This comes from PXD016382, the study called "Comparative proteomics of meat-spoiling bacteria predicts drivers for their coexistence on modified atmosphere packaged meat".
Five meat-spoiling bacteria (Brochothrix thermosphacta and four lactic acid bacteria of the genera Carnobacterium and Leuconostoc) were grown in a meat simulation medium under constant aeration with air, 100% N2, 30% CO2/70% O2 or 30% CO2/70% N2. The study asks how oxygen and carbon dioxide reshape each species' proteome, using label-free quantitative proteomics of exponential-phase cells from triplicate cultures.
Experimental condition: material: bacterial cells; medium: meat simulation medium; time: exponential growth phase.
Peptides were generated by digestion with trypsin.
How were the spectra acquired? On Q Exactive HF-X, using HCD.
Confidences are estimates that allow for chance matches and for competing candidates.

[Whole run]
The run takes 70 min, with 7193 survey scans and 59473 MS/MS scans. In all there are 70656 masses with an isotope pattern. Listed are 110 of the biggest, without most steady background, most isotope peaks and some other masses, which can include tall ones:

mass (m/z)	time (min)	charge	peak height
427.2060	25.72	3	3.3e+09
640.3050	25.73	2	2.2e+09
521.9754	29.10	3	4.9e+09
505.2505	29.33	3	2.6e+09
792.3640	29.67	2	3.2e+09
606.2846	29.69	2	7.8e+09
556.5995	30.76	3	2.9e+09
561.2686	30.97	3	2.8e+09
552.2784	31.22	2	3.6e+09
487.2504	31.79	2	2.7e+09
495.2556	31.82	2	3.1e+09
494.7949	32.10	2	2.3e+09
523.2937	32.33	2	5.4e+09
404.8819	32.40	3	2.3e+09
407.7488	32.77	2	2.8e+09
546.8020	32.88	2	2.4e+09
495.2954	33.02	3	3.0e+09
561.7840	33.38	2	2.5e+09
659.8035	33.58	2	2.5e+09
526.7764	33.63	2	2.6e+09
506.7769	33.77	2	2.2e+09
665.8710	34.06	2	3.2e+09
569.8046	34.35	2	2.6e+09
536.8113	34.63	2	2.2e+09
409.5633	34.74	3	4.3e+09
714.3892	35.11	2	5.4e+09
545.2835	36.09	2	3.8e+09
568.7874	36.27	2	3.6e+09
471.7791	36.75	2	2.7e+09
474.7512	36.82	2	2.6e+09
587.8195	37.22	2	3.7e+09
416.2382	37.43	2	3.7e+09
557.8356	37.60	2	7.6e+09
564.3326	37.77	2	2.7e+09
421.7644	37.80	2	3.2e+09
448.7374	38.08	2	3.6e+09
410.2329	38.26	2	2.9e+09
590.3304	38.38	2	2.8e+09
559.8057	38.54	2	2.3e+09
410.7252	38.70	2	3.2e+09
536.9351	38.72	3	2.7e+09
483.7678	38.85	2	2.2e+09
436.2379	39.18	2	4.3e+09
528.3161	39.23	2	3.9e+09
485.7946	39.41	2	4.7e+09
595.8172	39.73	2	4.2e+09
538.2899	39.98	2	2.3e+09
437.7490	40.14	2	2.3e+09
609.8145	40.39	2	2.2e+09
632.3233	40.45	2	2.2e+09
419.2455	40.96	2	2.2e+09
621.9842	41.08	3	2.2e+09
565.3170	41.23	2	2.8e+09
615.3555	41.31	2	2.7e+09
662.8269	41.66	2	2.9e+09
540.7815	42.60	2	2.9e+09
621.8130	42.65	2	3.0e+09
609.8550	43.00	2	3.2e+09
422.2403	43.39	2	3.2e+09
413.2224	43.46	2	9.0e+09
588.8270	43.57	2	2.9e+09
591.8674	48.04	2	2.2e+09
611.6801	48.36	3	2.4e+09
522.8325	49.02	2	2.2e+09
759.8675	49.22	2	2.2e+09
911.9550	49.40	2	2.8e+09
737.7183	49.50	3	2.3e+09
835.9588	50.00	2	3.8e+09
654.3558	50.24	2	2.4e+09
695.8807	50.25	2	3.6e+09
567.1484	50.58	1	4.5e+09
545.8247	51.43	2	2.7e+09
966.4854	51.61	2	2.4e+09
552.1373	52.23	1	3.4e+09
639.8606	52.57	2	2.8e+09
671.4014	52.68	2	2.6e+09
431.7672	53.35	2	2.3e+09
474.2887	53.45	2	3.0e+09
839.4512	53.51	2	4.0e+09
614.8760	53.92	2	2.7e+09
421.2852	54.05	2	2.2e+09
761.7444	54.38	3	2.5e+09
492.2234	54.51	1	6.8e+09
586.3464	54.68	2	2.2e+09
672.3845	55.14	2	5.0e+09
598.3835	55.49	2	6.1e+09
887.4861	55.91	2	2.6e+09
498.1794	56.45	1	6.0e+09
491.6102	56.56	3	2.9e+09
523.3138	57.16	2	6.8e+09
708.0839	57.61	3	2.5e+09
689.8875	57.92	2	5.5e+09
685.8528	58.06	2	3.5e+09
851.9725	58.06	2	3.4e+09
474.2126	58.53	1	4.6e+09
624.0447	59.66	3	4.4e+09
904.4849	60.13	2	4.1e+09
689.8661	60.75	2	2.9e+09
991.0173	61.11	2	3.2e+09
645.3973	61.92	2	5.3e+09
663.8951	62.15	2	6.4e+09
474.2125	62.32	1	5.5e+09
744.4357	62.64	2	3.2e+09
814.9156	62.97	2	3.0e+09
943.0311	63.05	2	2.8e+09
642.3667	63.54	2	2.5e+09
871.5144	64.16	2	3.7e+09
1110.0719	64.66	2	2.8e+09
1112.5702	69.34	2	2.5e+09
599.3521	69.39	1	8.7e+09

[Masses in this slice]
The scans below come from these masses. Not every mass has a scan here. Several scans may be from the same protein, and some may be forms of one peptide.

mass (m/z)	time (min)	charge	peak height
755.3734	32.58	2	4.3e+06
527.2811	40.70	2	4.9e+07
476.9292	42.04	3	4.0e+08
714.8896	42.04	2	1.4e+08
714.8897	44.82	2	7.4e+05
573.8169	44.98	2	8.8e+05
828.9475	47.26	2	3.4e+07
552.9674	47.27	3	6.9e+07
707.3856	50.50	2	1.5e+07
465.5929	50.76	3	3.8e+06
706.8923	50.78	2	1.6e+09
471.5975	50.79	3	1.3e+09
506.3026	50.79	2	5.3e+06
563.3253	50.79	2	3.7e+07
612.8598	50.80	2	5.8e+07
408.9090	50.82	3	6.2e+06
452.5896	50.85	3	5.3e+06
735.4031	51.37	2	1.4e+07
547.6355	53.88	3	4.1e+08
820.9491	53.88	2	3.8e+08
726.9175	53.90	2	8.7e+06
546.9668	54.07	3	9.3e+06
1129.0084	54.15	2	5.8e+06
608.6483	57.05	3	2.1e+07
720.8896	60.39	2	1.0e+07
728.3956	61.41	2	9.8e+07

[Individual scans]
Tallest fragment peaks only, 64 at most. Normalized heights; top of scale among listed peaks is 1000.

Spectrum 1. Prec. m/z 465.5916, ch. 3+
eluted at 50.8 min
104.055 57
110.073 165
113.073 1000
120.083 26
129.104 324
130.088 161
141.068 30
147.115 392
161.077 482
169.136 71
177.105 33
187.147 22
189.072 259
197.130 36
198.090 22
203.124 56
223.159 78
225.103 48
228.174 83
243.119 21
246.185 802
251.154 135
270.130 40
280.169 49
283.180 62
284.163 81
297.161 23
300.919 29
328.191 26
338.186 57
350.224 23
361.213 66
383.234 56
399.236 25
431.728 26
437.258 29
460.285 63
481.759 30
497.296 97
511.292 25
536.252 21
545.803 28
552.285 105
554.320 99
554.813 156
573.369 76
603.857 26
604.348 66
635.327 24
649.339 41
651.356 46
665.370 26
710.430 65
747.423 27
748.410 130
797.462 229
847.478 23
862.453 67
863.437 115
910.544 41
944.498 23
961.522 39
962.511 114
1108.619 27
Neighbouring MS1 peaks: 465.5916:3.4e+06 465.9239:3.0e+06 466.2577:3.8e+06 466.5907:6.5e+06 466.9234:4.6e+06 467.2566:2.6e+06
Ions assigned: 104.055 [immonium M] | 110.073 [immonium H] | 129.104 [y1-H2O] | 130.088 [y1-NH3] | 147.115 [y1] | 161.077 [a2] | 169.136 [internal T[Dehydrated]I-CO] | 189.072 [b2] | 197.130 [internal T[Dehydrated]I] | 198.090 [internal NT[Dehydrated]] | 223.159 [internal HL-CO] | 225.103 [internal SH] | 228.174 [y2-H2O] | 246.185 [y2] | 251.154 [internal HL] | 270.130 [b3-H2O] | 284.163 [internal T[Dehydrated]IS] | 297.161 [internal VNT[Dehydrated]] | 328.191 [internal LVD] | 338.186 [internal ISH] | 350.224 [internal HLV] | 361.213 [y3] | 399.236 [y7++] | 437.258 [internal SHLV] | 460.285 [y4] | 497.296 [y9++] | 545.803 [y10-NH3++] | 554.320 [y10++] | 573.369 [y5] | 603.857 [y11++] | 710.430 [y6] | 797.462 [y7] | 910.544 [y8]
Sequences that fit:
1. GMVNT[Dehydrated]ISHLVDVK, 0.90
Protein: Large ribosomal subunit protein uL30 (rpmD, A0A2R7ZU34)

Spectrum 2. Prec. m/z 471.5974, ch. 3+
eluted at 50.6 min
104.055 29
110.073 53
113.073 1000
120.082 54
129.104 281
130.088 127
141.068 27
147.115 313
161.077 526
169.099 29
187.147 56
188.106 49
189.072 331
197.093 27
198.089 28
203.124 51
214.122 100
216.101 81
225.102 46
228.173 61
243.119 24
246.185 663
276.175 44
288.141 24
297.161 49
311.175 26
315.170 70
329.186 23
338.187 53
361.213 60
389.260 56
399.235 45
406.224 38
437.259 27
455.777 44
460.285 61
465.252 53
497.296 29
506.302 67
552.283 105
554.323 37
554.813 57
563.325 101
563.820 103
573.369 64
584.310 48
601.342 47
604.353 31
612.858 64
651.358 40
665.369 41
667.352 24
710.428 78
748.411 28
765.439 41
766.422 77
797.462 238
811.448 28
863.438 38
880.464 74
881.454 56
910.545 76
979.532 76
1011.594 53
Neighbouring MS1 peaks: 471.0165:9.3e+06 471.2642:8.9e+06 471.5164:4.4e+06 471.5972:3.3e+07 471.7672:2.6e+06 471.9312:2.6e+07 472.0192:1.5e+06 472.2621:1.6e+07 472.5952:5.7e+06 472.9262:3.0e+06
Compared with scan 1, the neutral mass is about 18.02 Da heavier. Shared peaks include that scan's y2, y3, y4, y5, y6, y7, y7++ and y8. Moved by the same mass, divided by the ion's charge: that scan's y9++ to 506.302, y10++ to 563.325, y11++ to 612.858.
Ions assigned: 104.055 [immonium M] | 110.073 [immonium H] | 129.104 [y1-H2O] | 130.088 [y1-NH3] | 147.115 [y1] | 161.077 [a2] | 188.106 [internal NT-CO] | 189.072 [b2] | 198.089 [internal NT-H2O] | 214.122 [internal VN] | 216.101 [internal NT] | 225.102 [internal SH] | 228.173 [y2-H2O] | 246.185 [y2] | 288.141 [b3] | 297.161 [internal VNT-H2O] | 311.175 [internal NTI-H2O] | 315.170 [internal VNT] | 329.186 [internal NTI] | 338.187 [internal ISH] | 361.213 [y3] | 399.235 [y7++] | 437.259 [internal SHLV] | 455.777 [y8++] | 460.285 [y4] | 465.252 [internal HLVD] | 497.296 [y9-H2O++] | 506.302 [y9++] | 554.323 [y10-H2O++] | 554.813 [y10-NH3++] | 563.325 [y10++] | 573.369 [y5] | 612.858 [y11++] | 710.428 [y6] | 797.462 [y7] | 910.545 [y8] | 1011.594 [y9]
Sequences that fit:
1. GMVNTISHLVDVK, 0.99
Protein: Large ribosomal subunit protein uL30 (rpmD, A0A2R7ZU34)

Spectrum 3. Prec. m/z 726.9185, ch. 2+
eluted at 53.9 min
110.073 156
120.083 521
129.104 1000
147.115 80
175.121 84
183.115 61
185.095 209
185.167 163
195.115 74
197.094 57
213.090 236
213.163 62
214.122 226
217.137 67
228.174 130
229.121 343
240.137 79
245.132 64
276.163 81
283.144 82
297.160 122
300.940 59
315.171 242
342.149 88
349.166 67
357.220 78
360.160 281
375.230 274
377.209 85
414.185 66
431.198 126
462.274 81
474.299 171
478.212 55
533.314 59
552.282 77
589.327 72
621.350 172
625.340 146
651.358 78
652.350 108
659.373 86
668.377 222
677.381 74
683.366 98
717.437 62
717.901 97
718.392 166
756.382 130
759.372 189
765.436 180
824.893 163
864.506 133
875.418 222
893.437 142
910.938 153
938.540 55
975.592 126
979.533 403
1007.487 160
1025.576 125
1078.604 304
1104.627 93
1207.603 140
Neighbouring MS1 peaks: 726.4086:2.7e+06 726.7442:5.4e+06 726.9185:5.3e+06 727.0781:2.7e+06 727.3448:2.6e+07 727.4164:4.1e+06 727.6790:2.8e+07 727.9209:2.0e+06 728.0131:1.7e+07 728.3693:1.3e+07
Ions assigned: 110.073 [immonium H] | 197.094 [b2-NH3] | 214.122 [b2] | 229.121 [y2-H2O] | 297.160 [b3-H2O] | 315.171 [b3] | 357.220 [y3-H2O] | 375.230 [y3] | 474.299 [y4] | 589.327 [y5] | 652.350 [b6] | 659.373 [b12-H2O++] | 668.377 [b12++] | 677.381 [y12++] | 765.436 [b7] | 864.506 [b8] | 938.540 [y8] | 979.533 [b9] | 1025.576 [y9] | 1078.604 [b10]
Sequences that fit:
1. VNTISHLVDVKEV, 0.99
Protein: Large ribosomal subunit protein uL30 (rpmD, A0A2R7ZU34)

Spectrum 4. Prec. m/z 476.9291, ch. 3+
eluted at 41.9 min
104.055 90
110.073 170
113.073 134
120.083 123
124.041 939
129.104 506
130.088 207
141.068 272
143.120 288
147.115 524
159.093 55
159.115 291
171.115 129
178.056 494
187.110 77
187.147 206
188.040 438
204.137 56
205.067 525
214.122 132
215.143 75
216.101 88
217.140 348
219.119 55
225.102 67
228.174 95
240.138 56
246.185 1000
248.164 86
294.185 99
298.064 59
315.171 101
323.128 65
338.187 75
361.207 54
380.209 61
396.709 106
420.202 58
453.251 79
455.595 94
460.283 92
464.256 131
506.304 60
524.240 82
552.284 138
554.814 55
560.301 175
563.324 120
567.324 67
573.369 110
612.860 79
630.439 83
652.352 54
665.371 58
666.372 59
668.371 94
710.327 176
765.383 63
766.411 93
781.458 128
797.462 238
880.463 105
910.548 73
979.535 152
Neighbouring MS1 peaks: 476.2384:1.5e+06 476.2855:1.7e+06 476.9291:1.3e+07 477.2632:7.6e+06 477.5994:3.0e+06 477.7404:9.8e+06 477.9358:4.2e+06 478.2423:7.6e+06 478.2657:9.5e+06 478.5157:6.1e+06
Compared with scan 2, the neutral mass is about 16.00 Da heavier. The peaks in common include scan 2's y2, y4, y5, y7, y8, y9++, y10++ and y11++. Moved by the same mass: that scan's b2 to 205.067.
Ions assigned: 104.055 [immonium M] | 110.073 [immonium H] | 129.104 [y1-H2O] | 130.088 [y1-NH3] | 141.068 [b2-CH4SO] | 147.115 [y1] | 205.067 [b2] | 228.174 [y2-H2O] | 240.138 [b3-CH4SO] | 246.185 [y2] | 315.171 [internal VNT] | 338.187 [internal ISH] | 455.595 [parent-CH4SO+++] | 460.283 [y4] | 506.304 [y9++] | 554.814 [y10-NH3++] | 563.324 [y10++] | 573.369 [y5] | 612.860 [y11++] | 797.462 [y7] | 910.548 [y8]
Sequences that fit:
1. GM[Oxidation]VNTISHLVDVK, 0.99
Protein: Large ribosomal subunit protein uL30 (rpmD, A0A2R7ZU34)

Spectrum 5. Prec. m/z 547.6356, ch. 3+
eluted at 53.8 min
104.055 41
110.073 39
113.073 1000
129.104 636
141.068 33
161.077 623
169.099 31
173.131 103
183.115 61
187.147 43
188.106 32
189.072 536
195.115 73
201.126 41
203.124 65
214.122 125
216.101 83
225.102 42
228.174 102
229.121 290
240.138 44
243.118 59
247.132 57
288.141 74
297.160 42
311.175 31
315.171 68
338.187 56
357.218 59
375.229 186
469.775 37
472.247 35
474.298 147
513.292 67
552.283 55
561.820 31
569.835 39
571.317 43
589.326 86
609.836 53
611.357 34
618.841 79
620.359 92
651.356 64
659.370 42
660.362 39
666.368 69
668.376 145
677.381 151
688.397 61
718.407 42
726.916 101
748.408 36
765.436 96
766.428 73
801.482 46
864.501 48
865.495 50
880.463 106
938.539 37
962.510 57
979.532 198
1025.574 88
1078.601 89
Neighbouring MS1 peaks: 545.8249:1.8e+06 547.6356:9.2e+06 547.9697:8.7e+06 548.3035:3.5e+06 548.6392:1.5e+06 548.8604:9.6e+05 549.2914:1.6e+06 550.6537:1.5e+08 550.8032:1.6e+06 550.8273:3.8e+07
Against scan 3, the neutral mass is about 188.06 Da heavier. The two peak together, so the shorter may have broken off the longer in the ion source. Shared peaks include that scan's y3, y4, y5, y8, y9 and y12++.
Ions assigned: 104.055 [immonium M] | 110.073 [immonium H] | 161.077 [a2] | 173.131 [internal IS-CO] | 183.115 [internal IS-H2O] | 188.106 [internal NT-CO] | 189.072 [b2] | 201.126 [internal IS] | 214.122 [internal VN] | 216.101 [internal NT] | 225.102 [internal SH] | 228.174 [internal VK] | 229.121 [y2-H2O] | 247.132 [y2] | 288.141 [b3] | 297.160 [internal VNT-H2O] | 315.171 [internal VNT] | 338.187 [internal ISH] | 357.218 [y3-H2O] | 375.229 [y3] | 469.775 [y8++] | 472.247 [internal DVKE] | 474.298 [y4] | 513.292 [y9++] | 569.835 [y10++] | 571.317 [y5-H2O] | 589.326 [y5] | 611.357 [y11-H2O++] | 620.359 [y11++] | 668.376 [y12-H2O++] | 677.381 [y12++] | 688.397 [y6] | 718.407 [y13-NH3++] | 726.916 [y13++] | 801.482 [y7] | 938.539 [y8] | 1025.574 [y9]
Sequences that fit:
1. GMVNTISHLVDVKEV, 0.99
Protein: Large ribosomal subunit protein uL30 (rpmD, A0A2R7ZU34)

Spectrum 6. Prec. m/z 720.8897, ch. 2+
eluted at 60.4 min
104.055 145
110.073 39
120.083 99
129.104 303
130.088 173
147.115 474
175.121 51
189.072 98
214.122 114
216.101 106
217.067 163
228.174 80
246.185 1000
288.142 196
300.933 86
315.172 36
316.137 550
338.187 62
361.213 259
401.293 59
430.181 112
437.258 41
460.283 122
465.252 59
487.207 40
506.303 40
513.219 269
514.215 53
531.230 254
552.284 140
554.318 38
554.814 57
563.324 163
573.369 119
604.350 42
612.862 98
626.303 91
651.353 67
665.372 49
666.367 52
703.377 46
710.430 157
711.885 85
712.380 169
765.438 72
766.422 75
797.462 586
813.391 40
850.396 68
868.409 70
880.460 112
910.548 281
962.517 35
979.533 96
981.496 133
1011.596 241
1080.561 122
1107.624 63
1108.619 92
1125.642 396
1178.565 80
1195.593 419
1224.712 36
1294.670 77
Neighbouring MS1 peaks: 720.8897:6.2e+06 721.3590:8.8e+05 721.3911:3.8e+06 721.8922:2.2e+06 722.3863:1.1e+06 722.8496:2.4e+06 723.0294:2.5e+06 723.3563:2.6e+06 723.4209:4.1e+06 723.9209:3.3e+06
Relative to scan 2, the neutral mass is about 27.99 Da heavier. Recurring here: scan 2's y5, y6, y7, y8, y9, y9++, y10++ and y11++. Moved by the same mass: scan 2's b2 to 217.067, b3 to 316.137.
Ions assigned: 104.055 [immonium M] | 110.073 [immonium H] | 129.104 [y1-H2O] | 130.088 [y1-NH3] | 147.115 [y1] | 189.072 [a2] | 214.122 [internal VN] | 216.101 [internal NT] | 217.067 [b2] | 228.174 [y2-H2O] | 246.185 [y2] | 288.142 [a3] | 315.172 [internal VNT] | 316.137 [b3] | 338.187 [internal ISH] | 361.213 [y3] | 430.181 [b4] | 437.258 [internal SHLV] | 460.283 [y4] | 465.252 [internal HLVD] | 506.303 [y9++] | 513.219 [b5-H2O] | 531.230 [b5] | 554.318 [y10-H2O++] | 554.814 [y10-NH3++] | 563.324 [y10++] | 573.369 [y5] | 604.350 [y11-NH3++] | 612.862 [y11++] | 626.303 [b6-H2O] | 710.430 [y6] | 711.885 [parent-H2O++] | 712.380 [parent-NH3++] | 797.462 [y7] | 850.396 [b8-H2O] | 868.409 [b8] | 910.548 [y8] | 981.496 [b9] | 1011.596 [y9] | 1080.561 [b10] | 1107.624 [y10-H2O] | 1108.619 [y10-NH3] | 1125.642 [y10] | 1178.565 [b11-NH3] | 1195.593 [b11] | 1224.712 [y11] | 1294.670 [b12]
Sequences that fit:
1. [Formyl]-GMVNTISHLVDVK, 0.90
Protein: Large ribosomal subunit protein uL30 (rpmD, A0A2R7ZU34)

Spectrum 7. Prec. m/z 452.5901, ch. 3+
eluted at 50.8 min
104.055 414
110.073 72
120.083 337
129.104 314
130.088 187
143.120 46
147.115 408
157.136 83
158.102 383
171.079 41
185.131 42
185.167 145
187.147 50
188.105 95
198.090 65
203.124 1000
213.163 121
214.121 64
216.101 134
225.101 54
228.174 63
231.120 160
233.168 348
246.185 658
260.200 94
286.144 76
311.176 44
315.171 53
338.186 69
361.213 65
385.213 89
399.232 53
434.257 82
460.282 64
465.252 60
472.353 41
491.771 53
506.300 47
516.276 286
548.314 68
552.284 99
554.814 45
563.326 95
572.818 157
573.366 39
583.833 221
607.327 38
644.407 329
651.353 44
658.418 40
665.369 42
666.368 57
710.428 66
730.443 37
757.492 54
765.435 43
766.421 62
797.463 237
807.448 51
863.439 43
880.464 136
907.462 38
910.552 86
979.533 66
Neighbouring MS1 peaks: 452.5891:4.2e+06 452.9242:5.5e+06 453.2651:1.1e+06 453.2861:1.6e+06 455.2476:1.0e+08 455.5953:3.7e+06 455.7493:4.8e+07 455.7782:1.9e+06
Relative to scan 2, this peptide measures about 57.02 Da lighter. Shared peaks include that scan's y4, y5, y6, y7, y7++, y8, y9++ and y10++. Moved by the same mass: scan 2's b3 to 231.120 (b2 here).
Ions assigned: 104.055 [immonium M] | 110.073 [immonium H] | 129.104 [y1-H2O] | 130.088 [y1-NH3] | 147.115 [y1] | 185.167 [internal LV-CO] | 188.105 [internal NT-CO] | 198.090 [internal NT-H2O] | 203.124 [a2] | 213.163 [internal LV] | 214.121 [internal VN] | 216.101 [internal NT] | 225.101 [internal SH] | 228.174 [y2-H2O] | 231.120 [b2] | 246.185 [y2] | 315.171 [internal VNT] | 338.186 [internal ISH] | 361.213 [y3] | 399.232 [y7++] | 460.282 [y4] | 465.252 [internal HLVD] | 506.300 [y9++] | 554.814 [y10-NH3++] | 563.326 [y10++] | 573.366 [y5] | 710.428 [y6] | 797.463 [y7] | 910.552 [y8]
Sequences that fit:
1. MVNTISHLVDVK, 0.99
Protein: Large ribosomal subunit protein uL30 (rpmD, A0A2R7ZU34)

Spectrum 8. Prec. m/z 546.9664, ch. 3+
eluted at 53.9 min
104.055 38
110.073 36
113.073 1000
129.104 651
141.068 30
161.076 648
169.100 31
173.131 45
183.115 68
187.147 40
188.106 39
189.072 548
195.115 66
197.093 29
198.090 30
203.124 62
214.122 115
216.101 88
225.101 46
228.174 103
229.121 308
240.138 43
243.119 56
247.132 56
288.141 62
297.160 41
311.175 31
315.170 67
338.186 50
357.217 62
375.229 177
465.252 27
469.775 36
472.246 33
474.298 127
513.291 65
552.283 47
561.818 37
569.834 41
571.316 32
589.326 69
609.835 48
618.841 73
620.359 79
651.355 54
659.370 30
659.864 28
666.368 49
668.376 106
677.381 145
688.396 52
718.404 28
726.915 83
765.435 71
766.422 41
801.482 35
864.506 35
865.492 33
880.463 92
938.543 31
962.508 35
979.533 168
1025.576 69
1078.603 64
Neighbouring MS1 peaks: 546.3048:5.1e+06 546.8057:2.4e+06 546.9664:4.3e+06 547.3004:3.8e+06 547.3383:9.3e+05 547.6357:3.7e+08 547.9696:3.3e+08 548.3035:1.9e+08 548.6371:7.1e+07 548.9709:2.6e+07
Ions assigned: nothing assigned
Sequences that fit: no reliable match

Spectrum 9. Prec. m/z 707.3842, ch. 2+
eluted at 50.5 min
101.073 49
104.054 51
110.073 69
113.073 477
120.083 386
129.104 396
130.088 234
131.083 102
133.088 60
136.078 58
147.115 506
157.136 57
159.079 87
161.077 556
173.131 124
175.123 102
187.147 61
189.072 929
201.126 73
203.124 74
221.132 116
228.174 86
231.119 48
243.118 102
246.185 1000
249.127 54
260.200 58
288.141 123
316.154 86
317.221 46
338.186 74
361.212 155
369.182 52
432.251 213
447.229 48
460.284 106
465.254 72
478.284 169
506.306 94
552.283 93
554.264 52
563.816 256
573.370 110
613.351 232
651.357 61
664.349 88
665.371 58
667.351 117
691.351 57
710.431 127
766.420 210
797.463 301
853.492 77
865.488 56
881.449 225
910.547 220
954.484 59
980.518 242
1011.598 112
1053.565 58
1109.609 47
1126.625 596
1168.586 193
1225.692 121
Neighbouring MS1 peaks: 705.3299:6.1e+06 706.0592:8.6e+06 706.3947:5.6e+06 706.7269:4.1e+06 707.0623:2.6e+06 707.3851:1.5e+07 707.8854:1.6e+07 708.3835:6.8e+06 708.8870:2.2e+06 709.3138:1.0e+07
Compared with scan 2, the neutral mass is about 0.98 Da heavier. The peaks in common include scan 2's y3, y4, y5, y6, y7, y8, y9 and y9++. Shifted by that mass, divided by the ion's charge: that scan's y10++ to 563.816, y11++ to 613.351.
Ions assigned: 104.054 [immonium M] | 110.073 [immonium H] | 129.104 [y1-H2O] | 130.088 [y1-NH3] | 147.115 [y1] | 161.077 [a2] | 173.131 [internal IS-CO] | 189.072 [b2] | 201.126 [internal IS] | 203.124 [internal MV-CO] | 228.174 [y2-H2O] | 231.119 [internal MV] | 246.185 [y2] | 288.141 [b3] | 316.154 [internal VN[Deamidated]T] | 338.186 [internal ISH] | 361.212 [y3] | 460.284 [y4] | 465.254 [internal HLVD] | 506.306 [y9++] | 563.816 [y10++] | 573.370 [y5] | 613.351 [y11++] | 710.431 [y6] | 797.463 [y7] | 910.547 [y8] | 954.484 [b9] | 1011.598 [y9] | 1109.609 [y10-NH3] | 1126.625 [y10] | 1168.586 [b11] | 1225.692 [y11]
Sequences that fit:
1. GMVN[Deamidated]TISHLVDVK, 0.99
Protein: Large ribosomal subunit protein uL30 (rpmD, A0A2R7ZU34)

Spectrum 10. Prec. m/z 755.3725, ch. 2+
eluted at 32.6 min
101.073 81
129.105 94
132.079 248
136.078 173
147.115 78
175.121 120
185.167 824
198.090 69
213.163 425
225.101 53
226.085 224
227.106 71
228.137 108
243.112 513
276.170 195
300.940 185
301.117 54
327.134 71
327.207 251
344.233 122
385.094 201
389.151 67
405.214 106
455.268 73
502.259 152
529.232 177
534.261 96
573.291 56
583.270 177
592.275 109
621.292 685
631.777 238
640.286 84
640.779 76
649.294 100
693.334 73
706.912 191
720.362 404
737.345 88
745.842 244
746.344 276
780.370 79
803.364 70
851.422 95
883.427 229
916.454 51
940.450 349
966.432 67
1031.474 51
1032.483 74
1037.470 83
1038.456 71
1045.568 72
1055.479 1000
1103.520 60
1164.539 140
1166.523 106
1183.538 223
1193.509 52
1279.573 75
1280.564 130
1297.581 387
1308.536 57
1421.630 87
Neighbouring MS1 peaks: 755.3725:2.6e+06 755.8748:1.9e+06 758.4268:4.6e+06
Ions assigned: nothing assigned
Sequences that fit: unknown

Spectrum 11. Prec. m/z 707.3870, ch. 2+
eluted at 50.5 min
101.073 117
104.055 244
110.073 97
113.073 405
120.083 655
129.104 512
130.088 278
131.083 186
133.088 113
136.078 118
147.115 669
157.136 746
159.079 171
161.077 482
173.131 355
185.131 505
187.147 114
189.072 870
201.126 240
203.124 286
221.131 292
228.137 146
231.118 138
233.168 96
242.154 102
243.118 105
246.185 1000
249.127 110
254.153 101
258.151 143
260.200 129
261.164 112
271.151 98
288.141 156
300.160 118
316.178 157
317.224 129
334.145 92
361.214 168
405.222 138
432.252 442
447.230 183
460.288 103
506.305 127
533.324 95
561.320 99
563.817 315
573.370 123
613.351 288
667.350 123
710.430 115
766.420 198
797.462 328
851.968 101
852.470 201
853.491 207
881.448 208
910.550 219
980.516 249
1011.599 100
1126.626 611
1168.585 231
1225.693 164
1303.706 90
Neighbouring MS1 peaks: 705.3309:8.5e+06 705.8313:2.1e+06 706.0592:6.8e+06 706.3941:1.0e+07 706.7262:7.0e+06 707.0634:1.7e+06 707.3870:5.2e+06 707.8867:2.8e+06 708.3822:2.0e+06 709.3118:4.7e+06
The same precursor as scan 9 and at about the same time. The peaks in common include scan 9's y7, y8, y9, y9++, y10, y10++, y11 and y11++.
Ions assigned: 104.055 [immonium M] | 110.073 [immonium H] | 129.104 [y1-H2O] | 130.088 [y1-NH3] | 147.115 [y1] | 161.077 [a2] | 173.131 [internal IS-CO] | 189.072 [b2] | 201.126 [internal IS] | 203.124 [internal MV-CO] | 231.118 [internal MV] | 246.185 [y2] | 288.141 [b3] | 361.214 [y3] | 460.288 [y4] | 506.305 [y9++] | 563.817 [y10++] | 573.370 [y5] | 613.351 [y11++] | 710.430 [y6] | 797.462 [y7] | 910.550 [y8] | 1011.599 [y9] | 1126.626 [y10] | 1168.585 [b11] | 1225.693 [y11]
Sequences that fit:
1. GMVN[Deamidated]TISHLVDVK, 0.99
Protein: Large ribosomal subunit protein uL30 (rpmD, A0A2R7ZU34)

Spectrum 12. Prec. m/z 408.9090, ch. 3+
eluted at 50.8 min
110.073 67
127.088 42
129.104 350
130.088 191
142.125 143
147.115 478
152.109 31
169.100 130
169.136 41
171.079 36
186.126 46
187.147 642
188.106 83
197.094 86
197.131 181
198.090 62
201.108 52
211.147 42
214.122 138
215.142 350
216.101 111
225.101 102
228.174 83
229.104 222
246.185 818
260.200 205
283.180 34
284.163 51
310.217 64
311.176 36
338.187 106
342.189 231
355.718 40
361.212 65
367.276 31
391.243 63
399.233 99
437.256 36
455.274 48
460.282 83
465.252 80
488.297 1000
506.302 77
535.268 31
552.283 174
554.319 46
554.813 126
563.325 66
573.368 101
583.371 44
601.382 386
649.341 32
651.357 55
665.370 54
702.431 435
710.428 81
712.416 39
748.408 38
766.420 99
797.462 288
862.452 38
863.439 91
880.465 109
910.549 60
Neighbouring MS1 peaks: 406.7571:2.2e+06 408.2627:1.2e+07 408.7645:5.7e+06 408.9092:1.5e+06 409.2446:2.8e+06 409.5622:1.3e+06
Relative to scan 7, the neutral mass is about 131.04 Da lighter. The two peak together, so the shorter may have broken off the longer in the ion source. Shared peaks include that scan's y4, y5, y6, y7, y7++, y8, y9++ and y10++.
Ions assigned: 110.073 [immonium H] | 129.104 [y1-H2O] | 130.088 [y1-NH3] | 147.115 [y1] | 186.126 [a2] | 197.094 [b2-NH3] | 214.122 [b2] | 228.174 [y2-H2O] | 246.185 [y2] | 338.187 [internal ISH] | 355.718 [y6++] | 361.212 [y3] | 399.233 [y7++] | 437.256 [internal SHLV] | 460.282 [y4] | 465.252 [internal HLVD] | 506.302 [y9++] | 554.319 [y10-H2O++] | 554.813 [y10-NH3++] | 563.325 [y10++] | 573.368 [y5] | 710.428 [y6] | 748.408 [b7-NH3] | 797.462 [y7] | 910.549 [y8]
Sequences that fit:
1. VNTISHLVDVK, 0.99
Protein: Large ribosomal subunit protein uL30 (rpmD, A0A2R7ZU34)

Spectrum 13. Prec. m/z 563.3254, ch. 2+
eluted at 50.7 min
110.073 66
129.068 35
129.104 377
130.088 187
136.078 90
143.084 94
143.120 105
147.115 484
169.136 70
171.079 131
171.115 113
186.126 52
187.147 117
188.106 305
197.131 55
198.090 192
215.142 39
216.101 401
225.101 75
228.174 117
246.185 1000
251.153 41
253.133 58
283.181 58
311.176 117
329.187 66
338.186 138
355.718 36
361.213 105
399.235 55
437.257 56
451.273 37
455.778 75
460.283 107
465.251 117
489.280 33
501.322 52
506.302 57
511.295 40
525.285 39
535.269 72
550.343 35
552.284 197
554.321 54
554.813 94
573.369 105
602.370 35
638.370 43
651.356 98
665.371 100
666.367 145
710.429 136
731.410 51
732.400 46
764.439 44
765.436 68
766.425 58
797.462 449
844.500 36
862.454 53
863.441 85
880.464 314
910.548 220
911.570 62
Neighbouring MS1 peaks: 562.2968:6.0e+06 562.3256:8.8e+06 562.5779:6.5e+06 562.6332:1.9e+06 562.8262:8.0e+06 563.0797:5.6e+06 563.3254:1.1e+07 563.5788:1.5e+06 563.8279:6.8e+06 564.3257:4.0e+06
Against scan 12, the neutral mass is about 99.07 Da lighter. The two peak together, so the shorter may have broken off the longer in the ion source. Shared peaks include that scan's y4, y5, y6, y6++, y7, y7++, y8 and y9++.
Ions assigned: 110.073 [immonium H] | 129.104 [y1-H2O] | 130.088 [y1-NH3] | 147.115 [y1] | 187.147 [internal TI-CO] | 188.106 [a2] | 197.131 [internal TI-H2O] | 198.090 [b2-H2O] | 215.142 [internal TI] | 216.101 [b2] | 225.101 [internal SH] | 228.174 [y2-H2O] | 246.185 [y2] | 251.153 [internal HL] | 311.176 [b3-H2O] | 329.187 [b3] | 338.186 [internal ISH] | 355.718 [y6++] | 361.213 [y3] | 399.235 [y7++] | 437.257 [internal SHLV] | 451.273 [internal ISHL] | 455.778 [y8++] | 460.283 [y4] | 465.251 [internal HLVD] | 506.302 [y9++] | 535.269 [b5-H2O] | 554.321 [parent-H2O++] | 554.813 [parent-NH3++] | 573.369 [y5] | 638.370 [a6] | 666.367 [b6] | 710.429 [y6] | 765.436 [b7] | 797.462 [y7] | 862.454 [b8-H2O] | 863.441 [b8-NH3] | 880.464 [b8] | 910.548 [y8]
Sequences that fit:
1. NTISHLVDVK, 0.99
Protein: Large ribosomal subunit protein uL30 (rpmD, A0A2R7ZU34)

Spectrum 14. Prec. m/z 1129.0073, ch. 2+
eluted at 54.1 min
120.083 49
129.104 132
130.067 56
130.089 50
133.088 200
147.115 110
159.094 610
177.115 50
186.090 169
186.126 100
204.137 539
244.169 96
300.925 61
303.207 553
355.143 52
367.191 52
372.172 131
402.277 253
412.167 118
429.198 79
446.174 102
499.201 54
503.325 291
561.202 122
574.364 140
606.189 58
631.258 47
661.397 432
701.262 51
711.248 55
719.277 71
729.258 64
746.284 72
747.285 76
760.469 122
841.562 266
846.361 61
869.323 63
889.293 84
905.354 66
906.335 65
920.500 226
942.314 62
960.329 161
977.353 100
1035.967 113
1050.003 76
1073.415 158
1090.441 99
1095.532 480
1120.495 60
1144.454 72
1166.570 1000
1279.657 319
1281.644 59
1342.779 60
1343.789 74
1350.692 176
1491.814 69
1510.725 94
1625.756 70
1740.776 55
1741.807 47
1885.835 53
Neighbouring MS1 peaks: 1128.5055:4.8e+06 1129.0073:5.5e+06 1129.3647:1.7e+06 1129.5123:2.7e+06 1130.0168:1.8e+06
Ions assigned: nothing assigned
Sequences that fit: no confident match

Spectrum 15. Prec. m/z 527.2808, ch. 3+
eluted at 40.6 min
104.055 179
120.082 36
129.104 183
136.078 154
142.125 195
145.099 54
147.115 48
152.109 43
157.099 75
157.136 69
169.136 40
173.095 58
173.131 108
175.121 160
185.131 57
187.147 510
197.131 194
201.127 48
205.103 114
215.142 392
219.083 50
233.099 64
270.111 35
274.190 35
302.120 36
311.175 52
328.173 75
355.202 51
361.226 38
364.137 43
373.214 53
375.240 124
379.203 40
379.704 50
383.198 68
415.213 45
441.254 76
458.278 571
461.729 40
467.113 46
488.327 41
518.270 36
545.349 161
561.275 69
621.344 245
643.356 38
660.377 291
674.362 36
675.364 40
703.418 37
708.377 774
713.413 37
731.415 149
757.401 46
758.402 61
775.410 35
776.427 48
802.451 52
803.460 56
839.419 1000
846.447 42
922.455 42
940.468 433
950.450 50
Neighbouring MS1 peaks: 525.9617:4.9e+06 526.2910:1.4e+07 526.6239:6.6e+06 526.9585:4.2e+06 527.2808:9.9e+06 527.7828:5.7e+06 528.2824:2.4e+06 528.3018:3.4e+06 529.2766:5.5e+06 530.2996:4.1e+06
Ions assigned: nothing assigned
Sequences that fit: unidentified

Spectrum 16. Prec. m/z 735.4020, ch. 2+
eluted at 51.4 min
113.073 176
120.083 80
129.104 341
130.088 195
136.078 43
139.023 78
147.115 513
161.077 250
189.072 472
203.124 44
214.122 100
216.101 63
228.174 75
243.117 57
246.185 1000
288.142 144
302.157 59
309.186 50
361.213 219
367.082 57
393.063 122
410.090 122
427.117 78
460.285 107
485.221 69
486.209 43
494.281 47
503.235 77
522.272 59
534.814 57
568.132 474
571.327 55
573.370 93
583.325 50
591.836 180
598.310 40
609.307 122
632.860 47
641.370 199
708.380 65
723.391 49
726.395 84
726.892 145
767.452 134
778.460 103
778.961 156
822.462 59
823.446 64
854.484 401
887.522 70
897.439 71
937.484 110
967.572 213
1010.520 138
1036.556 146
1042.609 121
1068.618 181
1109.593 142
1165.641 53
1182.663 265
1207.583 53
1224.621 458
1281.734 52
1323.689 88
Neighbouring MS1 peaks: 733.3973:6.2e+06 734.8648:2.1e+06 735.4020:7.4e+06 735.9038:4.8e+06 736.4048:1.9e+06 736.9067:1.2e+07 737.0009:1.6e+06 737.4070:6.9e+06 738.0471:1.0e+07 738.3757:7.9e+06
Against scan 2, the neutral mass is about 57.02 Da heavier. Shared peaks include scan 2's b2, b3, y1, y2, y3, y4 and y5. Moved by the same mass, divided by the ion's charge: that scan's y6 to 767.452, y7 to 854.484, y8 to 967.572, y9 to 1068.618, y9++ to 534.814.
Ions assigned: 129.104 [y1-H2O] | 130.088 [y1-NH3] | 147.115 [y1] | 161.077 [a2] | 189.072 [b2] | 214.122 [internal VN] | 216.101 [internal NT] | 228.174 [y2-H2O] | 246.185 [y2] | 288.142 [b3] | 361.213 [y3] | 460.285 [y4] | 485.221 [b5-H2O] | 486.209 [b5-NH3] | 494.281 [internal SH[Carbamidomethyl]LV] | 503.235 [b5] | 522.272 [internal H[Carbamidomethyl]LVD] | 534.814 [y9++] | 573.370 [y5] | 583.325 [y10-NH3++] | 591.836 [y10++] | 598.310 [b6-H2O] | 632.860 [y11-NH3++] | 641.370 [y11++] | 726.395 [parent-H2O++] | 726.892 [parent-NH3++] | 767.452 [y6] | 854.484 [y7] | 897.439 [b8] | 967.572 [y8] | 1010.520 [b9] | 1068.618 [y9] | 1109.593 [b10] | 1165.641 [y10-NH3] | 1182.663 [y10] | 1207.583 [b11-NH3] | 1224.621 [b11] | 1281.734 [y11] | 1323.689 [b12]
Sequences that fit:
1. GMVNTISH[Carbamidomethyl]LVDVK, 0.90
Protein: Large ribosomal subunit protein uL30 (rpmD, A0A2R7ZU34)

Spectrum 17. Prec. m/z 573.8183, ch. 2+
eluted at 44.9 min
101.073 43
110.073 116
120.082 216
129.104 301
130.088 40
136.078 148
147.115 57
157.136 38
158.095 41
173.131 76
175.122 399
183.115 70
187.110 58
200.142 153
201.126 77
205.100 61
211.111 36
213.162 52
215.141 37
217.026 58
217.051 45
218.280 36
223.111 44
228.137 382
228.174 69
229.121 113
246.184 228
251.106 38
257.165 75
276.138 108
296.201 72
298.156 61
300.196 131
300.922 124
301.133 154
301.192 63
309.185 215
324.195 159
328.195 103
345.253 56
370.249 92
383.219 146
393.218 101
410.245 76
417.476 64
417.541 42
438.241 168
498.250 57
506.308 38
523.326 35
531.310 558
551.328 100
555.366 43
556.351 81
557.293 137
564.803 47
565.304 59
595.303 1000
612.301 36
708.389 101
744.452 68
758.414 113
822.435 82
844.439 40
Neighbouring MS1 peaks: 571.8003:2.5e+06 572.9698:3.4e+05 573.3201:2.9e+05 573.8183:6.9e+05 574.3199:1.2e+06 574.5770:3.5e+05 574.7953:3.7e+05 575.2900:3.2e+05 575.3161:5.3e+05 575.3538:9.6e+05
Ions assigned: nothing assigned
Sequences that fit: unidentified

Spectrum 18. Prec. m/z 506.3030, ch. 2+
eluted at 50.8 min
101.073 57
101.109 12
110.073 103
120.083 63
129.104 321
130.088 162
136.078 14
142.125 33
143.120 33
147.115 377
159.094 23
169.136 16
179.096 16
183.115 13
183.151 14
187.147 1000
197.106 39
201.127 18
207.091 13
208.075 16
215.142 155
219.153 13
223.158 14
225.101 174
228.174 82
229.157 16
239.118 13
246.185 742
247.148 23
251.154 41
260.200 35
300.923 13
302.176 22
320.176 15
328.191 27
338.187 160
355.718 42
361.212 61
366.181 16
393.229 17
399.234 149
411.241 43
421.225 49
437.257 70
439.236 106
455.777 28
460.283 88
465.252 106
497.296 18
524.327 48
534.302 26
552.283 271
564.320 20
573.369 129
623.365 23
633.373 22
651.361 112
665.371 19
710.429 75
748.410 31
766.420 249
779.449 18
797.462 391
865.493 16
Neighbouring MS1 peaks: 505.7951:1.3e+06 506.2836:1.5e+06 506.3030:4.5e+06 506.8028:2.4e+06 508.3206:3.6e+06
Relative to scan 13, the neutral mass is about 114.04 Da lighter. The two peak together, so the shorter may have broken off the longer in the ion source. Shared peaks include scan 13's y3, y4, y5, y6, y6++, y7, y7++ and y8++. Shifted by that mass: scan 13's b3 to 215.142 (b2 here), b8 to 766.420 (b7 here).
Ions assigned: 101.109 [immonium K] | 110.073 [immonium H] | 129.104 [y1-H2O] | 130.088 [y1-NH3] | 147.115 [y1] | 183.115 [internal IS-H2O] | 187.147 [a2] | 197.106 [internal SH-CO] | 201.127 [internal IS] | 207.091 [internal SH-H2O] | 215.142 [b2] | 223.158 [internal HL-CO] | 225.101 [internal SH] | 228.174 [y2-H2O] | 229.157 [y2-NH3] | 246.185 [y2] | 251.154 [internal HL] | 302.176 [b3] | 320.176 [internal ISH-H2O] | 328.191 [internal LVD] | 338.187 [internal ISH] | 355.718 [y6++] | 361.212 [y3] | 399.234 [y7++] | 411.241 [a4] | 421.225 [b4-H2O] | 437.257 [internal SHLV] | 439.236 [b4] | 455.777 [y8++] | 460.283 [y4] | 465.252 [internal HLVD] | 497.296 [parent-H2O++] | 573.369 [y5] | 710.429 [y6] | 748.410 [b7-H2O] | 766.420 [b7] | 779.449 [y7-H2O] | 797.462 [y7] | 865.493 [b8]
Sequences that fit:
1. TISHLVDVK, 0.99
Protein: Large ribosomal subunit protein uL30 (rpmD, A0A2R7ZU34)

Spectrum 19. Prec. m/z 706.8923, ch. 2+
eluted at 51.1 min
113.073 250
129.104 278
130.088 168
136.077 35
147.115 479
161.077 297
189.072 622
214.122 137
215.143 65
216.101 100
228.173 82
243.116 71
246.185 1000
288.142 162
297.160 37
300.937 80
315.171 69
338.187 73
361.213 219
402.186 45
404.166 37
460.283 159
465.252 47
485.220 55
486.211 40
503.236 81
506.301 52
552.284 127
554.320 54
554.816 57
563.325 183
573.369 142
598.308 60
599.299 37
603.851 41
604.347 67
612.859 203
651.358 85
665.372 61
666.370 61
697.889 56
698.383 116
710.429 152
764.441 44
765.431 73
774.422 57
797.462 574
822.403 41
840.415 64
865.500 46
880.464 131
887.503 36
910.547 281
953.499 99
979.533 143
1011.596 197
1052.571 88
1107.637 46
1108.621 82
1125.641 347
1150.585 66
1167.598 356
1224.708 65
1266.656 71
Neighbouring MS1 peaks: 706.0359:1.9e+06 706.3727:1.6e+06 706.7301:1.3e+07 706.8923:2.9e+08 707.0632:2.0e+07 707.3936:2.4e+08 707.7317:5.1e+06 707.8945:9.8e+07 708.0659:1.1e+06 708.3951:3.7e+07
Same neutral mass as scan 2, in a different charge state and at about the same time. The peaks in common include that scan's y5, y6, y7, y8, y9, y9++, y10++ and y11++.
Ions assigned: 129.104 [y1-H2O] | 130.088 [y1-NH3] | 147.115 [y1] | 161.077 [a2] | 189.072 [b2] | 214.122 [internal VN] | 215.143 [internal TI] | 216.101 [internal NT] | 228.173 [y2-H2O] | 246.185 [y2] | 288.142 [b3] | 297.160 [internal VNT-H2O] | 315.171 [internal VNT] | 338.187 [internal ISH] | 361.213 [y3] | 402.186 [b4] | 460.283 [y4] | 465.252 [internal HLVD] | 485.220 [b5-H2O] | 486.211 [b5-NH3] | 503.236 [b5] | 506.301 [y9++] | 554.320 [y10-H2O++] | 554.816 [y10-NH3++] | 563.325 [y10++] | 573.369 [y5] | 598.308 [b6-H2O] | 599.299 [b6-NH3] | 603.851 [y11-H2O++] | 604.347 [y11-NH3++] | 612.859 [y11++] | 697.889 [parent-H2O++] | 698.383 [parent-NH3++] | 710.429 [y6] | 797.462 [y7] | 822.403 [b8-H2O] | 840.415 [b8] | 910.547 [y8] | 953.499 [b9] | 1011.596 [y9] | 1052.571 [b10] | 1107.637 [y10-H2O] | 1108.621 [y10-NH3] | 1125.641 [y10] | 1167.598 [b11] | 1224.708 [y11]
Sequences that fit:
1. GMVNTISHLVDVK, 0.99
Protein: Large ribosomal subunit protein uL30 (rpmD, A0A2R7ZU34)

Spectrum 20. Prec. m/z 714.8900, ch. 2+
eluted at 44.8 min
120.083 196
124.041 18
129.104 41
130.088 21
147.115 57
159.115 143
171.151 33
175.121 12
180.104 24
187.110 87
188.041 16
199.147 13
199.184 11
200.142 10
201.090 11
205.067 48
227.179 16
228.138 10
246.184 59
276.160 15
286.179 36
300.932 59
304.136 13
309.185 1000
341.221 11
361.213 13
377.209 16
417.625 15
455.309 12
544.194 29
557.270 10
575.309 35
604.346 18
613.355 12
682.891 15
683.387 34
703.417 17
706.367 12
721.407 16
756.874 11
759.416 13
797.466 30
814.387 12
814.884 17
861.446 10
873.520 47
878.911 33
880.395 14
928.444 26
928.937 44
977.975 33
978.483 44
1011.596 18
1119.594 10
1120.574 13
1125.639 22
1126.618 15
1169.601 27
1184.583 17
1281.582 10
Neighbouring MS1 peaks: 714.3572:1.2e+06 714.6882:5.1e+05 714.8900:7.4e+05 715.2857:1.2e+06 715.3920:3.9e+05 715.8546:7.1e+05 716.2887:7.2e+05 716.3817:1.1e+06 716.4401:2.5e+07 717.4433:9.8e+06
The same neutral mass as scan 4, at another charge, but 3 min later. The peaks in common include scan 4's b2, y1, y2 and y7.
Ions assigned: 129.104 [y1-H2O] | 130.088 [y1-NH3] | 147.115 [y1] | 205.067 [b2] | 246.184 [y2] | 304.136 [b3] | 361.213 [y3] | 604.346 [y11-NH3++] | 682.891 [parent-CH4SO++] | 797.466 [y7] | 1011.596 [y9] | 1119.594 [b11-CH4SO] | 1125.639 [y10]
Sequences that fit:
1. GM[Oxidation]VNTISHLVDVK, 0.90
Protein: Large ribosomal subunit protein uL30 (rpmD, A0A2R7ZU34)

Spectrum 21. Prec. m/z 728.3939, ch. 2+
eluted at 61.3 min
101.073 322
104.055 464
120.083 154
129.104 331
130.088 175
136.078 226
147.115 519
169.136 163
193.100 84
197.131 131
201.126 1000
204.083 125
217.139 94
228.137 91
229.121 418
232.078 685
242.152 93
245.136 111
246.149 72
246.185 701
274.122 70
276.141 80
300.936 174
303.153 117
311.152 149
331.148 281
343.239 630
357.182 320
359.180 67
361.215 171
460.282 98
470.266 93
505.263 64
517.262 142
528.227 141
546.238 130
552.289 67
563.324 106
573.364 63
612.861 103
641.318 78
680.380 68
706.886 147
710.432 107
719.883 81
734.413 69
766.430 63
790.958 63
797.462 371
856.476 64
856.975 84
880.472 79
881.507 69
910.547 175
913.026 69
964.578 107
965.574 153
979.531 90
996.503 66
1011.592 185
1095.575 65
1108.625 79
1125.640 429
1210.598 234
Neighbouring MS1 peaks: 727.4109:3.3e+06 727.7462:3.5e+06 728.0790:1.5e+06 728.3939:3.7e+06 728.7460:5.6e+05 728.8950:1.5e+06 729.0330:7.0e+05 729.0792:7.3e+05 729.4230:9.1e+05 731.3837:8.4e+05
Compared with scan 16, this peptide measures about 14.02 Da lighter. The peaks in common include that scan's y1, y2, y3, y4 and y5. Shifted by that mass: that scan's b9 to 996.503, b10 to 1095.575, b11 to 1210.598.
Ions assigned: 104.055 [immonium M] | 129.104 [y1-H2O] | 130.088 [y1-NH3] | 147.115 [y1] | 201.126 [internal IS] | 204.083 [a2] | 232.078 [b2] | 246.185 [y2] | 303.153 [a3] | 331.148 [b3] | 361.215 [y3] | 460.282 [y4] | 528.227 [b5-H2O] | 546.238 [b5] | 563.324 [y10++] | 573.364 [y5] | 612.861 [y11++] | 641.318 [b6-H2O] | 710.432 [y6] | 719.883 [parent-NH3++] | 797.462 [y7] | 910.547 [y8] | 996.503 [b9] | 1011.592 [y9] | 1095.575 [b10] | 1108.625 [y10-NH3] | 1125.640 [y10] | 1210.598 [b11]
Sequences that fit:
1. [Carbamyl]-GMVNTISHLVDVK, 0.80
Protein: Large ribosomal subunit protein uL30 (rpmD, A0A2R7ZU34), if the peptide is right

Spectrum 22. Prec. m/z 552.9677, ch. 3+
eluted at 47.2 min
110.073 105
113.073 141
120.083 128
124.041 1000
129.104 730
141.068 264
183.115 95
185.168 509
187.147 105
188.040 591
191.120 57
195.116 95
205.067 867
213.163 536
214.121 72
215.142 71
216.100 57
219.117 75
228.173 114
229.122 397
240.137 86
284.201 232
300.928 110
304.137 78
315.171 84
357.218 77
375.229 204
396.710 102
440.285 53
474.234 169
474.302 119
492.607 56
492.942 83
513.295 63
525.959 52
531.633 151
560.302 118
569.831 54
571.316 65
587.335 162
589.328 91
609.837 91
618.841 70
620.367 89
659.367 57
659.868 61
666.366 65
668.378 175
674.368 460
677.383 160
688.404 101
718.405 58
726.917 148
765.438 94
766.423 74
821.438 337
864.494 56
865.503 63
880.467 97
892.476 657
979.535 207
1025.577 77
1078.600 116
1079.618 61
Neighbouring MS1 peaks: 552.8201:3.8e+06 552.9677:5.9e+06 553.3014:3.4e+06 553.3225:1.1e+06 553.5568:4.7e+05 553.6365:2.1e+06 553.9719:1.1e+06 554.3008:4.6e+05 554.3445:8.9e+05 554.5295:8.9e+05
Against scan 5, the neutral mass is about 16.00 Da heavier. The peaks in common include that scan's y4, y5, y6, y9, y9++, y10++, y12++ and y13++. Moved by the same mass: that scan's b2 to 205.067, b3 to 304.137.
Ions assigned: 110.073 [immonium H] | 141.068 [b2-CH4SO] | 205.067 [b2] | 229.122 [y2-H2O] | 240.137 [b3-CH4SO] | 304.137 [b3] | 315.171 [internal VNT] | 357.218 [y3-H2O] | 375.229 [y3] | 474.302 [y4] | 513.295 [y9++] | 531.633 [parent-CH4SO+++] | 569.831 [y10++] | 571.316 [y5-H2O] | 589.328 [y5] | 668.378 [y12-H2O++] | 677.383 [y12++] | 688.404 [y6] | 718.405 [y13-NH3++] | 726.917 [y13++] | 1025.577 [y9]
Sequences that fit:
1. GM[Oxidation]VNTISHLVDVKEV, 0.90
Protein: Large ribosomal subunit protein uL30 (rpmD, A0A2R7ZU34)
Looks chimeric with: VLAFSIANNR/2 at m/z 552.82, with 213.163 [b2] | 284.201 [b3] | 587.335 [y5] | 674.368 [y6] | 821.438 [y7] | 892.476 [y8]

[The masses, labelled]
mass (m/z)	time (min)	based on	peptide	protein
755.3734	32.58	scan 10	unknown	-
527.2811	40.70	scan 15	unknown	-
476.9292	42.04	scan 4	GM[Oxidation]VNTISHLVDVK	rpmD
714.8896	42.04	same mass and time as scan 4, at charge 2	GM[Oxidation]VNTISHLVDVK	rpmD
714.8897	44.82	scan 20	GM[Oxidation]VNTISHLVDVK	rpmD
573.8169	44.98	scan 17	unknown	-
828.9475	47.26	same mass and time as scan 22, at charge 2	GM[Oxidation]VNTISHLVDVKEV	rpmD
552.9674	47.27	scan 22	GM[Oxidation]VNTISHLVDVKEV	rpmD
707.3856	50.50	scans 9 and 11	GMVN[Deamidated]TISHLVDVK	rpmD
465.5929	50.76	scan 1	GMVNT[Dehydrated]ISHLVDVK	rpmD
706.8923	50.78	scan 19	GMVNTISHLVDVK	rpmD
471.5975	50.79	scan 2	GMVNTISHLVDVK	rpmD
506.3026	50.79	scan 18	TISHLVDVK	rpmD
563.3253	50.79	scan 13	NTISHLVDVK	rpmD
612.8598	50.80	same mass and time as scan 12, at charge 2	VNTISHLVDVK	rpmD
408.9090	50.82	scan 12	VNTISHLVDVK	rpmD
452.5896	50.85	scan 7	MVNTISHLVDVK	rpmD
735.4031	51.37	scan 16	GMVNTISH[Carbamidomethyl]LVDVK	rpmD
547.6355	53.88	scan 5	GMVNTISHLVDVKEV	rpmD
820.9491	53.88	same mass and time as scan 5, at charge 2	GMVNTISHLVDVKEV	rpmD
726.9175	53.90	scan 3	VNTISHLVDVKEV	rpmD
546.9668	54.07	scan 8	unknown	-
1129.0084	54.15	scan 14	unknown	-
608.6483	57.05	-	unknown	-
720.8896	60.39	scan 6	[Formyl]-GMVNTISHLVDVK	rpmD
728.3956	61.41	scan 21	[Carbamyl]-GMVNTISHLVDVK (uncertain)	rpmD, if the peptide is right

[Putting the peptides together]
- Scans 1, 2, 3, 4, 5, 6, 7, 9, 11, 12, 13, 16, 18, 19, 20 and 22: 7 peptides of Large ribosomal subunit protein uL30 (rpmD, A0A2R7ZU34). These scans cover residues 45-59 of its 59 residues. Scan 21 may belong here too.